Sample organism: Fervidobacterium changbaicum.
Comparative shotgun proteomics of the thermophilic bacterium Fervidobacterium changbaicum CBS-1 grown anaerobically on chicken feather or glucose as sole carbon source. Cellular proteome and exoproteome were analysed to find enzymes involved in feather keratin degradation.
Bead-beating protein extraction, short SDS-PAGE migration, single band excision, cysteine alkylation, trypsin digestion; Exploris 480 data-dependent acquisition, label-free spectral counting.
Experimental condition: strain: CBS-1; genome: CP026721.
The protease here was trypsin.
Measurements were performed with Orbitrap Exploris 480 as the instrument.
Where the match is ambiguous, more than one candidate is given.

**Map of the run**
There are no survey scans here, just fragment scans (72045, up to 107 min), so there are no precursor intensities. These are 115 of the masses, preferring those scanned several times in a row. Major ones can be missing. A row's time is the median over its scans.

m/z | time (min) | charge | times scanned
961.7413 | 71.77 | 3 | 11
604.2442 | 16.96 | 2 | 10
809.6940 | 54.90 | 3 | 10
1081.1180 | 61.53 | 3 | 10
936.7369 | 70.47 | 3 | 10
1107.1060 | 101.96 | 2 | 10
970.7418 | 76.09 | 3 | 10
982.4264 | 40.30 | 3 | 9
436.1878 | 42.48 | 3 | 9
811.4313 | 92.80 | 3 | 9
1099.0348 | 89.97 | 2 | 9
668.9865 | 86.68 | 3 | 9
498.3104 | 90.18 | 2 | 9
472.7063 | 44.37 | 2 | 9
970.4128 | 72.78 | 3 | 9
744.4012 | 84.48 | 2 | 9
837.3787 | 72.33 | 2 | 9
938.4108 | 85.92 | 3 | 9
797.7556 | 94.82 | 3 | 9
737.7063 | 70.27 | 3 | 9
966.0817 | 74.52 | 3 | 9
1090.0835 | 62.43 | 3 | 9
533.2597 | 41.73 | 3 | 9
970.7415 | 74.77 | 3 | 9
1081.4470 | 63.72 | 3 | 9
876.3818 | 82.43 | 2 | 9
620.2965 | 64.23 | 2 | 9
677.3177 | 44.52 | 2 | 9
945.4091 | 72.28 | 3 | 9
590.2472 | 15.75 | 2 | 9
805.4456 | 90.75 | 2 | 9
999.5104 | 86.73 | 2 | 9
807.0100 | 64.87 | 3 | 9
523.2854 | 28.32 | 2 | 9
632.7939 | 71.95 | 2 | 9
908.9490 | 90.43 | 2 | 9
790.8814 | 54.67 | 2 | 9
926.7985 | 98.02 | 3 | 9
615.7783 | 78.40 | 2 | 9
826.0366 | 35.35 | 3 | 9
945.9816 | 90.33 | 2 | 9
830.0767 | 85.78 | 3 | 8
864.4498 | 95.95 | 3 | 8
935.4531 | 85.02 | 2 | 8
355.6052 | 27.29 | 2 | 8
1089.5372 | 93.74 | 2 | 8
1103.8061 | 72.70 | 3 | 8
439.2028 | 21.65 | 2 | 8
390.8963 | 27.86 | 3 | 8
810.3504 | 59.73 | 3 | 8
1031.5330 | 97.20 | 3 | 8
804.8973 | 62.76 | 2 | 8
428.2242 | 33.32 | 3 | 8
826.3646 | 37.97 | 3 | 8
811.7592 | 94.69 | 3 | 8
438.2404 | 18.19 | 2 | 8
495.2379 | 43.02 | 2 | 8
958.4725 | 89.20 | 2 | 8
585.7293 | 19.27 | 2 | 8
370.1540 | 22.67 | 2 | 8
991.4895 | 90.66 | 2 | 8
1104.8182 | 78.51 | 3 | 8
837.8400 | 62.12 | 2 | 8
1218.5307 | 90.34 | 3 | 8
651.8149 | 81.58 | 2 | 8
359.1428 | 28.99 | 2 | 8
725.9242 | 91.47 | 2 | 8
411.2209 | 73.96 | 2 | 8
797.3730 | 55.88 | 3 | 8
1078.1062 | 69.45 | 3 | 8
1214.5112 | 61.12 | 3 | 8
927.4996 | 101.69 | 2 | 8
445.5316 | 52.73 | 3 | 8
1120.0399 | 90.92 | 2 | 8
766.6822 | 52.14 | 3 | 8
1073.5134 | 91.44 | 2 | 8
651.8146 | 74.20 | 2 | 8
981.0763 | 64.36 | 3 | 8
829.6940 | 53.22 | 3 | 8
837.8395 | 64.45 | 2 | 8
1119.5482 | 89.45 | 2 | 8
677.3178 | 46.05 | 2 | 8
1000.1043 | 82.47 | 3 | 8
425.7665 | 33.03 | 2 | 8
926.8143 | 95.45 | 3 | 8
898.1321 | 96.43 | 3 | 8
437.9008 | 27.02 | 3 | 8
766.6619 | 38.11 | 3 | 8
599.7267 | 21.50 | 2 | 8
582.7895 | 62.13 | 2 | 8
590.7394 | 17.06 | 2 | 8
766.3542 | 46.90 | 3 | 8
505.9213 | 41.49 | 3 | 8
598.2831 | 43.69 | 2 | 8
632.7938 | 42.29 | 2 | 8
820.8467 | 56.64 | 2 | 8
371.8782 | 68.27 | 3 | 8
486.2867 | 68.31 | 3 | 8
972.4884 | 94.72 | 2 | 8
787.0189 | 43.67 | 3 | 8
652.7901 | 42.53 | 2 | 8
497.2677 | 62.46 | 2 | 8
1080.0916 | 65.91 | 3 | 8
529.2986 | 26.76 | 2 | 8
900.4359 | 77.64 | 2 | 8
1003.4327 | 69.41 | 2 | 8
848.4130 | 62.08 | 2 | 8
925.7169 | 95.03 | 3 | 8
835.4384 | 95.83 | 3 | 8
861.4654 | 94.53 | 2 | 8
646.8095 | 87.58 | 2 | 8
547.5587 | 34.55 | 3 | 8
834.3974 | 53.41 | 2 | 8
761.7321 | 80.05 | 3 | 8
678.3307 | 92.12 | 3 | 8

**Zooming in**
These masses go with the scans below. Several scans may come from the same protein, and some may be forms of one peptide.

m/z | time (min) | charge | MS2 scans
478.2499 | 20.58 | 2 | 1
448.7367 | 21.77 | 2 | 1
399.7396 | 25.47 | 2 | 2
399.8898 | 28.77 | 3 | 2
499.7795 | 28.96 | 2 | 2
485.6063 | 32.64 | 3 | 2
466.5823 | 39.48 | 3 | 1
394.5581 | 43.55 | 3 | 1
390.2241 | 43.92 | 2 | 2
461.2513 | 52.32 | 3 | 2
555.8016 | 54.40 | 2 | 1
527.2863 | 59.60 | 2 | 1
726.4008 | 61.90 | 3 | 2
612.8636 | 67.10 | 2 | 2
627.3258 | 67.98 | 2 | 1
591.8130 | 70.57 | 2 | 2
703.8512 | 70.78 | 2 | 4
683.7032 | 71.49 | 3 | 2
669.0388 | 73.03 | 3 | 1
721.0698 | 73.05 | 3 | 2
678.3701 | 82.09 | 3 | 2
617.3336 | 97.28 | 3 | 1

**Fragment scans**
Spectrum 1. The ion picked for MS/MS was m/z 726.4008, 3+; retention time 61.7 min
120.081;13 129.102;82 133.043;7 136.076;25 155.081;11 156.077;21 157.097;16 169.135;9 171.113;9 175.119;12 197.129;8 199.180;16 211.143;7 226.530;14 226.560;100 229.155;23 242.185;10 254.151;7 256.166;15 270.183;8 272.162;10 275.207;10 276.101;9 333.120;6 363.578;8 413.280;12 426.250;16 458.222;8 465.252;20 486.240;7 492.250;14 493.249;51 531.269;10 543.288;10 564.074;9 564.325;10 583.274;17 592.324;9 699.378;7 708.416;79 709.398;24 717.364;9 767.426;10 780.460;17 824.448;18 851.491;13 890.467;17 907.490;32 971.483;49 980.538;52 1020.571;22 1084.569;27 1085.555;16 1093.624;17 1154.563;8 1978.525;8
Match: GVIKPGVEAEIIGM(+15.99)SYEIKK (99%)
Source protein: Elongation factor Tu (tuf, A0ABX5QRM1)
Fragment annotation: {"275.207": "y2", "767.426": "y6", "971.483": "y8", "486.240": "y8++", "1084.569": "y9", "890.467": "y16++", "157.097": "b2", "270.183": "b3", "780.460": "b8", "851.491": "b9", "426.250": "b9++", "980.538": "b10", "1093.624": "b11", "907.490": "y8-CH4SO", "1020.571": "y9-CH4SO", "129.102": "a2", "242.185": "a3", "254.151": "PGV internal", "583.274": "PGVEAE internal", "136.076": "Imm-Y"}

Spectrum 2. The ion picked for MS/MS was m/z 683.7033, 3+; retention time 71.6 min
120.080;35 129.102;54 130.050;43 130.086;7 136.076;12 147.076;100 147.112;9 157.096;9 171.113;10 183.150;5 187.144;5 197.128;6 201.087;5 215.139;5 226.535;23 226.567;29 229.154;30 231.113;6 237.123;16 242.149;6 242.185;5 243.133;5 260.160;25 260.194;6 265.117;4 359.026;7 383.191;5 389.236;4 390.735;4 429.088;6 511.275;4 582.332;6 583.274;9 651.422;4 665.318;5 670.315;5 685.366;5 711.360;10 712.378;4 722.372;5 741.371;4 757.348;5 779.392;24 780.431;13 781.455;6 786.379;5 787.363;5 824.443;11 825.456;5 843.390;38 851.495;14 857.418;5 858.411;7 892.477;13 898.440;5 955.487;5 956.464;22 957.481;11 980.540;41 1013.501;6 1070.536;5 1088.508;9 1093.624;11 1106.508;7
Relative to scan 1, this peptide measures about 128.09 Da lighter. Shared peaks include scan 1's b2, b9, b10 and b11. Shifted by that mass: that scan's y2 to 147.112 (y1 here), y8 to 843.390 (y7 here), y9 to 956.464 (y8 here).
Match: GVIKPGVEAEIIGM(+15.99)SYEIK (99%)
Source protein: Elongation factor Tu (tuf, A0ABX5QRM1)
Fragment annotation: {"147.112": "y1", "260.194": "y2", "389.236": "y3", "786.379": "y6", "843.390": "y7", "956.464": "y8", "157.096": "b2", "651.422": "b7", "390.735": "b8++", "851.495": "b9", "980.540": "b10", "1093.624": "b11", "130.086": "y1-NH3", "722.372": "y6-CH4SO", "779.392": "y7-CH4SO", "892.477": "y8-CH4SO", "129.102": "a2", "242.185": "a3", "383.191": "PGVE internal", "583.274": "PGVEAE internal", "136.076": "Imm-Y"}

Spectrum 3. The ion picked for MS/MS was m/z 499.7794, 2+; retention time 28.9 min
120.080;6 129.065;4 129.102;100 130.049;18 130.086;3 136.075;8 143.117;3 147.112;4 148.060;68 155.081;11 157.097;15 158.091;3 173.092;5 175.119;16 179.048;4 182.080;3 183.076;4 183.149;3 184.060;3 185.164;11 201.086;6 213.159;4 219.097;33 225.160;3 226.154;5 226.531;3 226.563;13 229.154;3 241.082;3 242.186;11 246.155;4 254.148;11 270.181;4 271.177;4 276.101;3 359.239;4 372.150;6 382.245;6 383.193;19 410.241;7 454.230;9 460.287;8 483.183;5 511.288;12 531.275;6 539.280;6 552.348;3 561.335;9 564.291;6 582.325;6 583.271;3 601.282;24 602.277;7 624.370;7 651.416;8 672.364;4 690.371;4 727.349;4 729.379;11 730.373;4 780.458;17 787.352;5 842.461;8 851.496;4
Against scan 2, this peptide measures about 1050.54 Da lighter. Shared peaks include that scan's b2, b7 and b9.
Match: GVIKPGVEAE (99%)
Source protein: Elongation factor Tu (tuf, A0ABX5QRM1)
Fragment annotation: {"148.060": "y1", "219.097": "y2", "601.282": "y6", "729.379": "y7", "842.461": "y8", "157.097": "b2", "270.181": "b3", "552.348": "b6", "651.416": "b7", "780.458": "b8", "851.496": "b9", "130.049": "y1-H2O", "201.086": "y2-H2O", "583.271": "y6-H2O", "129.102": "a2", "242.186": "a3", "155.081": "PG internal", "185.164": "VI-CO internal", "213.159": "VI internal", "226.154": "KP internal", "254.148": "PGV internal", "382.245": "KPGV internal", "383.193": "PGVE internal", "454.230": "PGVEA internal"}

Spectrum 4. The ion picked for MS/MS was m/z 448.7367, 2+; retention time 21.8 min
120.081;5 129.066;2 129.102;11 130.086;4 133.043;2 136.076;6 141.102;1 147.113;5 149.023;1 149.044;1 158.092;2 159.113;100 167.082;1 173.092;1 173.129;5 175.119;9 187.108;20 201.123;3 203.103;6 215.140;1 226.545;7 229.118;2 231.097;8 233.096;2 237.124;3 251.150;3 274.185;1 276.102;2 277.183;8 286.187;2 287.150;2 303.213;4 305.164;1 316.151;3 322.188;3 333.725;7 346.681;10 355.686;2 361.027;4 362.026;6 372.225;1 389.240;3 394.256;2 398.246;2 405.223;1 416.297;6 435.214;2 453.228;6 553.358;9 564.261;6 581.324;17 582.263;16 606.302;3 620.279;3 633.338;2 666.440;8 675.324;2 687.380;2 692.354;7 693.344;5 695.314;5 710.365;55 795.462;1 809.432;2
Match: SVEMFRK (95%)
Source protein: Elongation factor Tu (tuf, A0ABX5QRM1)
Fragment annotation: {"147.113": "y1", "303.213": "y2", "581.324": "y4", "710.365": "y5", "355.686": "y5++", "809.432": "y6", "405.223": "y6++", "187.108": "b2", "316.151": "b3", "129.102": "y1-H2O", "130.086": "y1-NH3", "286.187": "y2-NH3", "692.354": "y5-H2O", "693.344": "y5-NH3", "346.681": "y5-H2O++", "159.113": "a2", "201.123": "VE-CO internal", "229.118": "VE internal", "435.214": "MFR internal", "564.261": "EMFR internal", "120.081": "Imm-F"}

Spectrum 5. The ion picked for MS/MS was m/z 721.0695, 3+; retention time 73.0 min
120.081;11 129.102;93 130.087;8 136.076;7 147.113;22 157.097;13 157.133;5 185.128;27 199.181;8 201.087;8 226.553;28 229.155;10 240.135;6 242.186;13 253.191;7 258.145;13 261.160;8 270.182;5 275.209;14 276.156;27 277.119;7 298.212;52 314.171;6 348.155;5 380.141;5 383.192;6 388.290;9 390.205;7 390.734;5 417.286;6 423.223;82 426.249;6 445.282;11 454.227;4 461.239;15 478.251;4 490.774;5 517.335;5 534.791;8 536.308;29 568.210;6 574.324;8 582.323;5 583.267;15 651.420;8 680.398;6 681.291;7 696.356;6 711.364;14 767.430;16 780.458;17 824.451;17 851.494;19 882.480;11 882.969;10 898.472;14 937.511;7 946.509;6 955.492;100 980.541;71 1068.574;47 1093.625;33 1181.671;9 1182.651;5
Relative to scan 1, the neutral mass is about 15.99 Da lighter. Shared peaks include that scan's b3, b8, b9, b9++, b10, b11, y2 and y6. Moved by the same mass, divided by the ion's charge: that scan's y8 to 955.492, y8++ to 478.251, y9 to 1068.574.
Match: GVIKPGVEAEIIGMSYEIKK (99%)
Source protein: Elongation factor Tu (tuf, A0ABX5QRM1)
Fragment annotation: {"147.113": "y1", "275.209": "y2", "388.290": "y3", "517.335": "y4", "680.398": "y5", "767.430": "y6", "898.472": "y7", "955.492": "y8", "478.251": "y8++", "1068.574": "y9", "534.791": "y9++", "1181.671": "y10", "946.509": "y17++", "157.097": "b2", "270.182": "b3", "651.420": "b7", "780.458": "b8", "390.734": "b8++", "851.494": "b9", "426.249": "b9++", "980.541": "b10", "490.774": "b10++", "1093.625": "b11", "130.087": "y1-NH3", "582.323": "y10-H2O++", "937.511": "y17-H2O++", "129.102": "a2", "242.186": "a3", "201.087": "EA internal", "314.171": "AEI internal", "383.192": "PGVE internal", "454.227": "PGVEA internal", "136.076": "Imm-Y"}

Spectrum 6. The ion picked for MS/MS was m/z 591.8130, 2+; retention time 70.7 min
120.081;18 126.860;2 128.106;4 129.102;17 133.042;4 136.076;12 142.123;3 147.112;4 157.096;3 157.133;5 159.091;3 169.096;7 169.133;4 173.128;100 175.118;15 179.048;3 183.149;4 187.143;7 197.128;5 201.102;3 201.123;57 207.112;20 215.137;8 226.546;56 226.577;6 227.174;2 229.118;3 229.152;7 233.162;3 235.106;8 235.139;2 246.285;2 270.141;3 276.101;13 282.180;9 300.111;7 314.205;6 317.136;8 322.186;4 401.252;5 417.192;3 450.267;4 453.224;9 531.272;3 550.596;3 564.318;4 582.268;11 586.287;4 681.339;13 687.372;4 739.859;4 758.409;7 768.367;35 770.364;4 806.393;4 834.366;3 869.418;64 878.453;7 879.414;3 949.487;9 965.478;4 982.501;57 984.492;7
Match: TVITSVEMFR (99%)
Source protein: Elongation factor Tu (tuf, A0ABX5QRM1)
Fragment annotation: {"175.118": "y1", "322.186": "y2", "453.224": "y3", "582.268": "y4", "681.339": "y5", "768.367": "y6", "869.418": "y7", "982.501": "y8", "201.123": "b2", "314.205": "b3", "965.478": "y8-NH3", "173.128": "a2", "187.143": "IT-CO internal", "197.128": "IT-H2O internal", "215.137": "IT internal", "229.118": "VE internal", "120.081": "Imm-F"}

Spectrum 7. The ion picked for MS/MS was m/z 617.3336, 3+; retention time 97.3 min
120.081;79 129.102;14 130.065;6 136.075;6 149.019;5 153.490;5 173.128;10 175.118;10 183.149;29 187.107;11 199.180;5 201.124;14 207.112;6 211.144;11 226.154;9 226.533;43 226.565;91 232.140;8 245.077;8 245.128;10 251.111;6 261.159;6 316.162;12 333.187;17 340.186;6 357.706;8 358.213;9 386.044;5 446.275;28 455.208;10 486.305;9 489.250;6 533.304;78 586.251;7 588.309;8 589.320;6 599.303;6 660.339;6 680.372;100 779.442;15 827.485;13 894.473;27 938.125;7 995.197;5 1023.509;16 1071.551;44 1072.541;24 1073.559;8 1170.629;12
Match: KPFLMPIEDVFSITGR (99%)
Source protein: Elongation factor Tu (tuf, A0ABX5QRM1)
Fragment annotation: {"175.118": "y1", "232.140": "y2", "333.187": "y3", "446.275": "y4", "533.304": "y5", "680.372": "y6", "779.442": "y7", "894.473": "y8", "1023.509": "y9", "226.154": "b2", "486.305": "b4", "357.706": "b6++", "827.485": "b7", "1071.551": "b9", "1170.629": "b10", "316.162": "y3-NH3", "173.128": "SI-CO internal", "183.149": "PI-CO internal", "201.124": "SI internal", "211.144": "PI internal", "245.077": "ED internal", "245.128": "PF internal", "261.159": "FL internal", "340.186": "PIE internal", "358.213": "PFL internal", "489.250": "PFLM internal", "120.081": "Imm-F"}

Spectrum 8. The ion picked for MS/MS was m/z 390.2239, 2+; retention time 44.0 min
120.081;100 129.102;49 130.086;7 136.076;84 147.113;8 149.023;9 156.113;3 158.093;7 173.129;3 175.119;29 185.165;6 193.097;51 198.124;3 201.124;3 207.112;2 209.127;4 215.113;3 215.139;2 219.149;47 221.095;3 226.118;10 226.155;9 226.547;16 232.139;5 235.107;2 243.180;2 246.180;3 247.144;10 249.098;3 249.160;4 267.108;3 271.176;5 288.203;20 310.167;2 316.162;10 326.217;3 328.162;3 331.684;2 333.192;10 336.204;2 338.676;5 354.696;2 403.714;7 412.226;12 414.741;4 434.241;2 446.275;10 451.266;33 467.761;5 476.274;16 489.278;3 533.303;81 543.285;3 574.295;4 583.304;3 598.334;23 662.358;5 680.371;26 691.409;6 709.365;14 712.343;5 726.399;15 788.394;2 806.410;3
Against scan 7, this peptide measures about 1070.55 Da lighter. Shared peaks include scan 7's y1, y2, y3, y4, y5 and y6.
Match: VFSITGR (99%)
Source protein: Elongation factor Tu (tuf, A0ABX5QRM1)
Fragment annotation: {"175.119": "y1", "232.139": "y2", "333.192": "y3", "446.275": "y4", "533.303": "y5", "680.371": "y6", "247.144": "b2", "158.093": "y1-NH3", "215.113": "y2-NH3", "662.358": "y6-H2O", "331.684": "y6-H2O++", "316.162": "b3-H2O", "219.149": "a2", "173.129": "SI-CO internal", "201.124": "SI internal", "207.112": "FS-CO internal", "215.139": "IT internal", "235.107": "FS internal", "120.081": "Imm-F"}

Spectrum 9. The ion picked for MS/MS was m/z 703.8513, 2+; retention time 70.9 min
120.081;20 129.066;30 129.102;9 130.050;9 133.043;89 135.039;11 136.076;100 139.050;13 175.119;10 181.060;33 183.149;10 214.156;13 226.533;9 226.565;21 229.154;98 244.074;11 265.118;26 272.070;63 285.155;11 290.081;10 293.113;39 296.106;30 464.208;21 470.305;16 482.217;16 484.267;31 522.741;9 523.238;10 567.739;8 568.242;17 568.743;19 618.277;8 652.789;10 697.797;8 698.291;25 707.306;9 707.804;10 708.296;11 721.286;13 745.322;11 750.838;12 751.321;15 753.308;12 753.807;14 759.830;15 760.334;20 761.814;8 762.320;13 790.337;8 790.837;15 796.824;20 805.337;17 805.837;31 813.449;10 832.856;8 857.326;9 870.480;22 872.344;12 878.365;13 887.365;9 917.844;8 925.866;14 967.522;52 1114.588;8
Match: YEFPGDEVPVVR (99%)
Source protein: Elongation factor Tu (tuf, A0ABX5QRM1)
Fragment annotation: {"175.119": "y1", "470.305": "y4", "813.449": "y7", "870.480": "y8", "967.522": "y9", "484.267": "y9++", "1114.588": "y10", "293.113": "b2", "265.118": "a2", "120.081": "Imm-F", "136.076": "Imm-Y"}

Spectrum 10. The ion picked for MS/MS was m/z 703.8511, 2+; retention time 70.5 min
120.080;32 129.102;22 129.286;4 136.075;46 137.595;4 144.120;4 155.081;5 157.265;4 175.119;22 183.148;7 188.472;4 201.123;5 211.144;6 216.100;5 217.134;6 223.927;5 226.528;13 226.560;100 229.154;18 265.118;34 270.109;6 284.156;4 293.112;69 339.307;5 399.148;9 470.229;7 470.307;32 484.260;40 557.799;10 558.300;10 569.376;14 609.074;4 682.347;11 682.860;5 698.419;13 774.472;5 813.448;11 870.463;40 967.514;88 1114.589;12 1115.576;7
The same precursor as scan 9 and at about the same time. Recurring here: scan 9's b2, y1, y4, y7, y8, y9, y9++ and y10.
Match: YEFPGDEVPVVR (99%)
Source protein: Elongation factor Tu (tuf, A0ABX5QRM1)
Fragment annotation: {"175.119": "y1", "470.307": "y4", "569.376": "y5", "698.419": "y6", "813.448": "y7", "870.463": "y8", "967.514": "y9", "484.260": "y9++", "1114.589": "y10", "557.799": "y10++", "293.112": "b2", "265.118": "a2", "155.081": "PG internal", "270.109": "PGD internal", "399.148": "PGDE internal", "120.080": "Imm-F", "136.075": "Imm-Y", "558.300": "y10++ M+1"}

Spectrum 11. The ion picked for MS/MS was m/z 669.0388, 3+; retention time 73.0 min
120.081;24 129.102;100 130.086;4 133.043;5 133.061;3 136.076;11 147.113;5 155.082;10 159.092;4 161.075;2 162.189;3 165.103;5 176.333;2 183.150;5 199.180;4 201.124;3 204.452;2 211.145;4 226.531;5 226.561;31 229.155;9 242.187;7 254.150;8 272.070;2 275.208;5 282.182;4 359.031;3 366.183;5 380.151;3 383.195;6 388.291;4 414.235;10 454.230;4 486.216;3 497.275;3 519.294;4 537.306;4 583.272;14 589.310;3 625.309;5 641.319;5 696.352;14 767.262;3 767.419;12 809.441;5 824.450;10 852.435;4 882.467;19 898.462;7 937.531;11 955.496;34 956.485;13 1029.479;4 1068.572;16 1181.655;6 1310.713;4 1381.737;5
Compared with scan 5, this peptide measures about 156.09 Da lighter. The peaks in common include scan 5's y1, y2, y3, y6, y7, y8, y9 and y10. Shifted by that mass: that scan's b10 to 824.450 (b8 here), b11 to 937.531 (b9 here).
Match: IKPGVEAEIIGMSYEIKK (99%)
Source protein: Elongation factor Tu (tuf, A0ABX5QRM1)
Fragment annotation: {"147.113": "y1", "275.208": "y2", "388.291": "y3", "767.419": "y6", "898.462": "y7", "955.496": "y8", "1068.572": "y9", "1181.655": "y10", "1310.713": "y11", "1381.737": "y12", "882.467": "y16++", "242.187": "b2", "824.450": "b8", "937.531": "b9", "129.102": "y1-H2O", "130.086": "y1-NH3", "254.150": "PGV internal", "454.230": "PGVEA internal", "583.272": "PGVEAE internal", "136.076": "Imm-Y"}

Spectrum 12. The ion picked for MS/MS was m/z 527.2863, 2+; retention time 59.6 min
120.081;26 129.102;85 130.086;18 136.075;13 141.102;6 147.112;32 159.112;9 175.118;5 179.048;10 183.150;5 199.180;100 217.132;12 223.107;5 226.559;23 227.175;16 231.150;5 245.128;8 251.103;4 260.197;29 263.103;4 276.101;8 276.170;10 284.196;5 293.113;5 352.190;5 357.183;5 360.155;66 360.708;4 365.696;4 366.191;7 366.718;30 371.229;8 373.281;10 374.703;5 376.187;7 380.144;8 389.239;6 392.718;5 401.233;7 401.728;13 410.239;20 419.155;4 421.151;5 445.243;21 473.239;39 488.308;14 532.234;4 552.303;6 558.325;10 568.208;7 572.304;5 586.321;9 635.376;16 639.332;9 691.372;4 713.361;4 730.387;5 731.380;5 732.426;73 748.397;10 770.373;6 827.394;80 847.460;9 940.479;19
Compared with scan 2, the neutral mass is about 995.53 Da lighter. Shared peaks include scan 2's y1, y2 and y3.
Match: IIGMSYEIK (99%)
Source protein: Elongation factor Tu (tuf, A0ABX5QRM1)
Fragment annotation: {"147.112": "y1", "260.197": "y2", "389.239": "y3", "552.303": "y4", "639.332": "y5", "770.373": "y6", "827.394": "y7", "940.479": "y8", "227.175": "b2", "284.196": "b3", "129.102": "y1-H2O", "130.086": "y1-NH3", "371.229": "y3-H2O", "199.180": "a2", "276.101": "GMS internal", "380.144": "SYE internal", "136.075": "Imm-Y"}

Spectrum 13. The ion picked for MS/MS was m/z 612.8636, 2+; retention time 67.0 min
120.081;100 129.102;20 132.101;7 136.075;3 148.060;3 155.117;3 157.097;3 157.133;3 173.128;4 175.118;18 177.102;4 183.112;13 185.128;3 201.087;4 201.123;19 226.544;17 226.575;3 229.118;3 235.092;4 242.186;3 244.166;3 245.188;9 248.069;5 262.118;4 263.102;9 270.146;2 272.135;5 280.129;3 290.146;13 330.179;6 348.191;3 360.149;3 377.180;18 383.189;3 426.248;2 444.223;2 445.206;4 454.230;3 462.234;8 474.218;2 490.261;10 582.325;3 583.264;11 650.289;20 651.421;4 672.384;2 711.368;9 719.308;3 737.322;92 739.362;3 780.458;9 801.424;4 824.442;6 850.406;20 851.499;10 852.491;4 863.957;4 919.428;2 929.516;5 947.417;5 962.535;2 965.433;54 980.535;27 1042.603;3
Compared with scan 3, this peptide measures about 226.17 Da heavier. Recurring here: scan 3's b2, b7, b8 and b9.
Match: GVIKPGVEAEII (75%)
Source protein: Elongation factor Tu (tuf, A0ABX5QRM1), if the peptide is right
Fragment annotation: {"132.101": "y1", "245.188": "y2", "157.097": "b2", "651.421": "b7", "780.458": "b8", "851.499": "b9", "426.248": "b9++", "980.535": "b10", "962.535": "b10-H2O", "129.102": "a2", "242.186": "a3"}

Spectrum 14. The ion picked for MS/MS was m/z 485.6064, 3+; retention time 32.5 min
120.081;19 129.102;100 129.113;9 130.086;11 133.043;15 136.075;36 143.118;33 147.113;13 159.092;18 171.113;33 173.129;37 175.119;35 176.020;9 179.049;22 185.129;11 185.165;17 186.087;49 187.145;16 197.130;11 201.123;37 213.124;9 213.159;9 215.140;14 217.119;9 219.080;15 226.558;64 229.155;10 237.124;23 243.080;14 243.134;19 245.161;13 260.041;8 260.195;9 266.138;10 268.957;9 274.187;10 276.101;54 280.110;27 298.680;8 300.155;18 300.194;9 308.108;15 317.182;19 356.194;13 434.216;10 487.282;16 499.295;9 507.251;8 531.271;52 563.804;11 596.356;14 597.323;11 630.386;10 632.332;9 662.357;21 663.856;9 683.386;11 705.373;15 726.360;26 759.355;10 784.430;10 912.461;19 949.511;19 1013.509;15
Match: KTVITSVEM(+15.99)FRK (90%)
Source protein: Elongation factor Tu (tuf, A0ABX5QRM1)
Fragment annotation: {"147.113": "y1", "597.323": "y4", "726.360": "y5", "912.461": "y7", "1013.509": "y8", "507.251": "y8++", "563.804": "y9++", "663.856": "y11++", "630.386": "b6", "129.102": "y1-H2O", "130.086": "y1-NH3", "949.511": "y8-CH4SO", "213.124": "b2-NH3", "120.081": "Imm-F", "129.113": "Imm-R"}

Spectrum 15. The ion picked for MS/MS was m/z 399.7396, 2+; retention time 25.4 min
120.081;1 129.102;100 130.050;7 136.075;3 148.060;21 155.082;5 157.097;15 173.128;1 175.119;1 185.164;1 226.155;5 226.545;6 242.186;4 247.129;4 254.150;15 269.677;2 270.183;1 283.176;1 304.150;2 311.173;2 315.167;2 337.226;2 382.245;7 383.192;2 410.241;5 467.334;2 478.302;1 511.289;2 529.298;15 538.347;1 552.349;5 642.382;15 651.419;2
Relative to scan 3, the neutral mass is about 200.08 Da lighter. The peaks in common include that scan's b2, b3, b6, b7 and y1. Shifted by that mass: that scan's y7 to 529.298 (y5 here), y8 to 642.382 (y6 here).
Match: GVIKPGVE (98%)
Source protein: Elongation factor Tu (tuf, A0ABX5QRM1)
Fragment annotation: {"148.060": "y1", "247.129": "y2", "304.150": "y3", "529.298": "y5", "642.382": "y6", "157.097": "b2", "270.183": "b3", "552.349": "b6", "651.419": "b7", "130.050": "y1-H2O", "383.192": "y4-H2O", "511.289": "y5-H2O", "478.302": "b5-NH3", "129.102": "a2", "242.186": "a3", "155.082": "PG internal", "226.155": "KP internal", "254.150": "PGV internal", "283.176": "KPG internal", "382.245": "KPGV internal"}

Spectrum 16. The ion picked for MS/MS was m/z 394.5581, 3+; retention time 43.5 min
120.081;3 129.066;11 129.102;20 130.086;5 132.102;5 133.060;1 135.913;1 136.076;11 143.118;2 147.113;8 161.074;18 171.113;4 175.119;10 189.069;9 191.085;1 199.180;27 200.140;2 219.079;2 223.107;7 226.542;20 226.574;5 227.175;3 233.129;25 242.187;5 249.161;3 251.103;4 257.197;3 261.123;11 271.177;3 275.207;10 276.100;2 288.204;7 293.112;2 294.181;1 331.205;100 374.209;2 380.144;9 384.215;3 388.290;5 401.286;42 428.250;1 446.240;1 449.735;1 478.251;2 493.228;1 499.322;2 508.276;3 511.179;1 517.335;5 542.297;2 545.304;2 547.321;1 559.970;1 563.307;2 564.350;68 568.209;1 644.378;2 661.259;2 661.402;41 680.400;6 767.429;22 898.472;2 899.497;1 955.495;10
Relative to scan 12, this peptide measures about 128.09 Da heavier. The peaks in common include that scan's b2 and y1. Shifted by that mass: that scan's y2 to 388.290 (y3 here), y3 to 517.335 (y4 here), y4 to 680.400 (y5 here), y5 to 767.429 (y6 here), y6 to 898.472 (y7 here).
Match: IIGMSYEIKK (99%)
Source protein: Elongation factor Tu (tuf, A0ABX5QRM1)
Fragment annotation: {"147.113": "y1", "275.207": "y2", "388.290": "y3", "517.335": "y4", "680.400": "y5", "767.429": "y6", "384.215": "y6++", "898.472": "y7", "449.735": "y7++", "955.495": "y8", "478.251": "y8++", "227.175": "b2", "129.102": "y1-H2O", "130.086": "y1-NH3", "257.197": "y2-H2O", "499.322": "y4-H2O", "199.180": "a2", "276.100": "GMS internal", "380.144": "SYE internal", "493.228": "SYEI internal", "136.076": "Imm-Y"}

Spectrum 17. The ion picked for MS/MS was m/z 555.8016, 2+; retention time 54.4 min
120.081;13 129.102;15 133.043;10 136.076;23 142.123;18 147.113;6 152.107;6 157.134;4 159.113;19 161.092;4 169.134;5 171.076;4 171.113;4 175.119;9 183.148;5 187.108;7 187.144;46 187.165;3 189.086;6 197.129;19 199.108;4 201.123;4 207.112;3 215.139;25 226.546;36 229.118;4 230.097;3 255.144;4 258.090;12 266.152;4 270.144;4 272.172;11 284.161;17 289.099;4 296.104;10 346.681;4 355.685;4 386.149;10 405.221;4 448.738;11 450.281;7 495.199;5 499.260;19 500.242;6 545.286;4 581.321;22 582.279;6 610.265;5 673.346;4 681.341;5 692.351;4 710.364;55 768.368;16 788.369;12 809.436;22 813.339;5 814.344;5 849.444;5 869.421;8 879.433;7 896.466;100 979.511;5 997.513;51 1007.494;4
Relative to scan 4, this peptide measures about 214.13 Da heavier. Recurring here: that scan's y1, y4, y5, y5++, y6 and y6++.
Match: ITSVEMFRK (99%)
Source protein: Elongation factor Tu (tuf, A0ABX5QRM1)
Fragment annotation: {"147.113": "y1", "450.281": "y3", "581.321": "y4", "710.364": "y5", "355.685": "y5++", "809.436": "y6", "405.221": "y6++", "896.466": "y7", "448.738": "y7++", "997.513": "y8", "499.260": "y8++", "215.139": "b2", "129.102": "y1-H2O", "692.351": "y5-H2O", "346.681": "y5-H2O++", "879.433": "y7-NH3", "979.511": "y8-H2O", "197.129": "b2-H2O", "284.161": "b3-H2O", "187.144": "a2", "159.113": "SV-CO internal", "161.092": "TS-CO internal", "171.076": "TS-H2O internal", "187.108": "SV internal", "189.086": "TS internal", "201.123": "VE-CO internal", "229.118": "VE internal", "120.081": "Imm-F"}

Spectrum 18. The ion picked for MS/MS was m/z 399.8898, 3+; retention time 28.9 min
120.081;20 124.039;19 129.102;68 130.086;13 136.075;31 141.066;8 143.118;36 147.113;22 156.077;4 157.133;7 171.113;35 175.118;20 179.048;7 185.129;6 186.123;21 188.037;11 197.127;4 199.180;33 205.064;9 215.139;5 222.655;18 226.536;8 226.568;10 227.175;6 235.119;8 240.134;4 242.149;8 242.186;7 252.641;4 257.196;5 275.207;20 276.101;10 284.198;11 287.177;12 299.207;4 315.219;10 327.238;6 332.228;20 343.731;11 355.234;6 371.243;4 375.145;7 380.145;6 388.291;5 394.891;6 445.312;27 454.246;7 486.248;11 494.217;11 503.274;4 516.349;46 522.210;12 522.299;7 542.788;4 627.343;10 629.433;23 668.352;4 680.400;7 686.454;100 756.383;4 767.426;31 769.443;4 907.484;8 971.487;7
Against scan 16, this peptide measures about 16.00 Da heavier. Shared peaks include scan 16's b2, y1, y2, y3, y5 and y6. Shifted by that mass, divided by the ion's charge: scan 16's y8 to 971.487, y8++ to 486.248.
Match: IIGM(+15.99)SYEIKK (99%)
Source protein: Elongation factor Tu (tuf, A0ABX5QRM1)
Fragment annotation: {"147.113": "y1", "275.207": "y2", "388.291": "y3", "680.400": "y5", "767.426": "y6", "971.487": "y8", "486.248": "y8++", "542.788": "y9++", "227.175": "b2", "284.198": "b3", "129.102": "y1-H2O", "130.086": "y1-NH3", "257.196": "y2-H2O", "907.484": "y8-CH4SO", "454.246": "y8-CH4SO++", "199.180": "a2", "380.145": "SYE internal", "136.075": "Imm-Y"}

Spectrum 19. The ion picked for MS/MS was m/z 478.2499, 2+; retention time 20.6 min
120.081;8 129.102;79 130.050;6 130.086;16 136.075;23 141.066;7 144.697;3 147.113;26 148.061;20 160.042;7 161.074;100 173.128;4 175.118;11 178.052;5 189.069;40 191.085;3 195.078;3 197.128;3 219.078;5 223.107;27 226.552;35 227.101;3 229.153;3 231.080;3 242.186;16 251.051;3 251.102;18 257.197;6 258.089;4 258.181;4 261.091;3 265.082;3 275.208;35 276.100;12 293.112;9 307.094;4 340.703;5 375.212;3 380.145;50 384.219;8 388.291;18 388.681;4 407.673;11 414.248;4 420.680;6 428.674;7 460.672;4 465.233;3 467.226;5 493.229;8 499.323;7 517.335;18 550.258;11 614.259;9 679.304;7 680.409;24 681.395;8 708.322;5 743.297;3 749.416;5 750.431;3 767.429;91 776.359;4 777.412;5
Relative to scan 16, the neutral mass is about 226.17 Da lighter. Shared peaks include scan 16's y1, y2, y3, y4, y6 and y6++.
Match: GMSYEIKK (99%)
Source protein: Elongation factor Tu (tuf, A0ABX5QRM1)
Fragment annotation: {"147.113": "y1", "275.208": "y2", "388.291": "y3", "517.335": "y4", "340.703": "y5++", "767.429": "y6", "384.219": "y6++", "189.069": "b2", "276.100": "b3", "129.102": "y1-H2O", "130.086": "y1-NH3", "257.197": "y2-H2O", "258.181": "y2-NH3", "499.323": "y4-H2O", "749.416": "y6-H2O", "375.212": "y6-H2O++", "258.089": "b3-H2O", "161.074": "a2", "191.085": "MS-CO internal", "219.078": "MS internal", "223.107": "SY-CO internal", "242.186": "IK internal", "251.102": "SY internal", "293.112": "YE internal", "380.145": "SYE internal", "493.229": "SYEI internal", "136.075": "Imm-Y"}

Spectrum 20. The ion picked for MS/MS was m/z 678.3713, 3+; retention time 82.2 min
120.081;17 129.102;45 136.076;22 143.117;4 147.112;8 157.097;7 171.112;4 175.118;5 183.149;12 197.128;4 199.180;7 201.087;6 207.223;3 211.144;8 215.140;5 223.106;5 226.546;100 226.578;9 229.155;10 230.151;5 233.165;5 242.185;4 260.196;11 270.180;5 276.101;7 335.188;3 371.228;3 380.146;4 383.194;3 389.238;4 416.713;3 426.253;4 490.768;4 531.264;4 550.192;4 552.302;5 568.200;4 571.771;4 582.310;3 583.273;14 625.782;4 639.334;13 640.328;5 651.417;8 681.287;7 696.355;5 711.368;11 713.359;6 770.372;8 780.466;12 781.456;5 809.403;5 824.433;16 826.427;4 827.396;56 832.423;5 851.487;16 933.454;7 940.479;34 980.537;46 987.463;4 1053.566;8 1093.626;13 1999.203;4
Against scan 2, the neutral mass is about 16.00 Da lighter. Recurring here: that scan's b2, b7, b9, b10, b11, y1, y2 and y3. Shifted by that mass: scan 2's y6 to 770.372, y7 to 827.396, y8 to 940.479.
Match: GVIKPGVEAEIIGMSYEIK (99%)
Source protein: Elongation factor Tu (tuf, A0ABX5QRM1)
Fragment annotation: {"147.112": "y1", "260.196": "y2", "389.238": "y3", "552.302": "y4", "639.334": "y5", "770.372": "y6", "827.396": "y7", "940.479": "y8", "1053.566": "y9", "157.097": "b2", "270.180": "b3", "651.417": "b7", "780.466": "b8", "851.487": "b9", "426.253": "b9++", "980.537": "b10", "490.768": "b10++", "1093.626": "b11", "371.228": "y3-H2O", "809.403": "y15-H2O++", "129.102": "a2", "242.185": "a3", "143.117": "IG-CO internal", "171.112": "IG internal", "201.087": "EA internal", "276.101": "GMS internal", "380.146": "SYE internal", "383.194": "PGVE internal", "583.273": "PGVEAE internal", "136.076": "Imm-Y"}

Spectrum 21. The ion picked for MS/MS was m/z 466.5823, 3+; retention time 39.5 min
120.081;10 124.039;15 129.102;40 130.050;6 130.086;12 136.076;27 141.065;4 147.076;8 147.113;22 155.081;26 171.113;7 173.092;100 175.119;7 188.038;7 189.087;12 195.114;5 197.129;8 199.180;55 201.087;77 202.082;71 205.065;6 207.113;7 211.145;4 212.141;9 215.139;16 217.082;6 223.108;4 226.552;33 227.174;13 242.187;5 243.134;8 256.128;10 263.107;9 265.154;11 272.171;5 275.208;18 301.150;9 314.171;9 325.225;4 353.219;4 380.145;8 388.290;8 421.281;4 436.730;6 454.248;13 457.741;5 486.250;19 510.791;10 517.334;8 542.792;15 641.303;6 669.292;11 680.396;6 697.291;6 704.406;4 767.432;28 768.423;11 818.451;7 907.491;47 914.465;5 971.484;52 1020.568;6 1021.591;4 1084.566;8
Relative to scan 18, this peptide measures about 200.08 Da heavier. The peaks in common include that scan's y1, y2, y3, y5, y6, y8, y8++ and y9++.
Match: AEIIGM(+15.99)SYEIKK (99%)
Source protein: Elongation factor Tu (tuf, A0ABX5QRM1)
Fragment annotation: {"147.113": "y1", "275.208": "y2", "388.290": "y3", "517.334": "y4", "680.396": "y5", "767.432": "y6", "914.465": "y7", "457.741": "y7++", "971.484": "y8", "486.250": "y8++", "1084.566": "y9", "542.792": "y9++", "201.087": "b2", "314.171": "b3", "129.102": "y1-H2O", "130.086": "y1-NH3", "907.491": "y8-CH4SO", "454.248": "y8-CH4SO++", "1020.568": "y9-CH4SO", "510.791": "y9-CH4SO++", "173.092": "a2", "171.113": "IG internal", "199.180": "II-CO internal", "205.065": "GM(+15.99) internal", "215.139": "EI-CO internal", "227.174": "II internal", "242.187": "IK internal", "243.134": "EI internal", "380.145": "SYE internal", "136.076": "Imm-Y"}

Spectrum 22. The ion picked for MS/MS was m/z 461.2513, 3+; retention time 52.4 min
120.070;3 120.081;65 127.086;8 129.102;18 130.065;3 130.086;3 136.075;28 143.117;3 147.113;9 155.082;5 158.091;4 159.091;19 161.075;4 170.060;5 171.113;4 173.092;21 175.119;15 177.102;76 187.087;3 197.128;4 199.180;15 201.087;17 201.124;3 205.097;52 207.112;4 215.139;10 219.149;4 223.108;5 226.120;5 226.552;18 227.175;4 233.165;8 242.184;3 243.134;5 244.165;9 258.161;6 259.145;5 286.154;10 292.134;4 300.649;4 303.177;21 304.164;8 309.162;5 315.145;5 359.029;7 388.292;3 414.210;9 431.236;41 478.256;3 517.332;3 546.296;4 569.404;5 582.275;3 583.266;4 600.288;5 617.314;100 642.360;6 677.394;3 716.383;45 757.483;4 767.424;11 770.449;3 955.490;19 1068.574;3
Relative to scan 21, the neutral mass is about 15.99 Da lighter. Shared peaks include scan 21's b2, y1, y3, y4 and y6. Shifted by that mass: that scan's y8 to 955.490, y9 to 1068.574.
Match: AEIIGMSYEIKK (90%)
Source protein: Elongation factor Tu (tuf, A0ABX5QRM1)
Fragment annotation: {"147.113": "y1", "388.292": "y3", "517.332": "y4", "767.424": "y6", "955.490": "y8", "1068.574": "y9", "201.087": "b2", "129.102": "y1-H2O", "130.086": "y1-NH3", "173.092": "a2", "136.075": "Imm-Y"}

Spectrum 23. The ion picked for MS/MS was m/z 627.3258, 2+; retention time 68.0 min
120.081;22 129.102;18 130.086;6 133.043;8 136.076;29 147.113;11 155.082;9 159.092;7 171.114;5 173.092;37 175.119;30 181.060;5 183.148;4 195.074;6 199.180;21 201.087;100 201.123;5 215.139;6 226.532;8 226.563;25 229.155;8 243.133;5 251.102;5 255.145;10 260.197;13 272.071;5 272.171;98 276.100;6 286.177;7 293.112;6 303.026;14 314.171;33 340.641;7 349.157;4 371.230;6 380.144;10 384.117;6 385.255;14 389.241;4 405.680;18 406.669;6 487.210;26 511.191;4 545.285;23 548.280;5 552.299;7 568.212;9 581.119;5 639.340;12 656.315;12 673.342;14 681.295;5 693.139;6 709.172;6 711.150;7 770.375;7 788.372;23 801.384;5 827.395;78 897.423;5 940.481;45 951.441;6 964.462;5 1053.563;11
Against scan 22, the neutral mass is about 128.10 Da lighter. Recurring here: scan 22's b2 and y1. Moved by the same mass: that scan's y3 to 260.197 (y2 here), y4 to 389.241 (y3 here), y6 to 639.340 (y5 here), y8 to 827.395 (y7 here), y9 to 940.481 (y8 here).
Match: AEIIGMSYEIK (99%)
Source protein: Elongation factor Tu (tuf, A0ABX5QRM1)
Fragment annotation: {"147.113": "y1", "260.197": "y2", "389.241": "y3", "552.299": "y4", "639.340": "y5", "770.375": "y6", "827.395": "y7", "940.481": "y8", "1053.563": "y9", "201.087": "b2", "314.171": "b3", "129.102": "y1-H2O", "130.086": "y1-NH3", "371.230": "y3-H2O", "173.092": "a2", "286.177": "a3", "171.114": "IG internal", "215.139": "EI-CO internal", "243.133": "EI internal", "251.102": "SY internal", "276.100": "GMS internal", "293.112": "YE internal", "380.144": "SYE internal", "136.076": "Imm-Y"}

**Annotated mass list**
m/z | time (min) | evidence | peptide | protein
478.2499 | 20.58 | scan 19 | GMSYEIKK | tuf
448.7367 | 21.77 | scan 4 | SVEMFRK | tuf
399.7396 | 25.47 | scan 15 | GVIKPGVE | tuf
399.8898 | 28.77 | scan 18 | IIGM(+15.99)SYEIKK | tuf
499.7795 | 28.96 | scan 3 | GVIKPGVEAE | tuf
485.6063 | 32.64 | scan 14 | KTVITSVEM(+15.99)FRK | tuf
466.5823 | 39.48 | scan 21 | AEIIGM(+15.99)SYEIKK | tuf
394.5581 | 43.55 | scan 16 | IIGMSYEIKK | tuf
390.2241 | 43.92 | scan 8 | VFSITGR | tuf
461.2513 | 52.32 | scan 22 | AEIIGMSYEIKK | tuf
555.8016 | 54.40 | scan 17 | ITSVEMFRK | tuf
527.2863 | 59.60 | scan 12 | IIGMSYEIK | tuf
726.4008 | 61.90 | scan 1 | GVIKPGVEAEIIGM(+15.99)SYEIKK | tuf
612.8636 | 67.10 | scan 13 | GVIKPGVEAEII (uncertain) | tuf, if the peptide is right
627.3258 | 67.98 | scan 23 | AEIIGMSYEIK | tuf
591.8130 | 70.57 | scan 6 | TVITSVEMFR | tuf
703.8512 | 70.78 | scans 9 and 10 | YEFPGDEVPVVR | tuf
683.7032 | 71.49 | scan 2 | GVIKPGVEAEIIGM(+15.99)SYEIK | tuf
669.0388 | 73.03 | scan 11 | IKPGVEAEIIGMSYEIKK | tuf
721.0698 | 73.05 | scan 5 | GVIKPGVEAEIIGMSYEIKK | tuf
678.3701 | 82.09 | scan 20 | GVIKPGVEAEIIGMSYEIK | tuf
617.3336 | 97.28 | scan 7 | KPFLMPIEDVFSITGR | tuf

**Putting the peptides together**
- Scans 1, 2, 3, 4, 5, 6, 7, 8, 9, 10, 11, 12, 14, 15, 16, 17, 18, 19, 20, 21, 22 and 23: 17 peptides of Elongation factor Tu (tuf, A0ABX5QRM1). These scans cover residues 161-172, 213-228 and 239-269 of its 400 residues. Scan 13 may belong here too.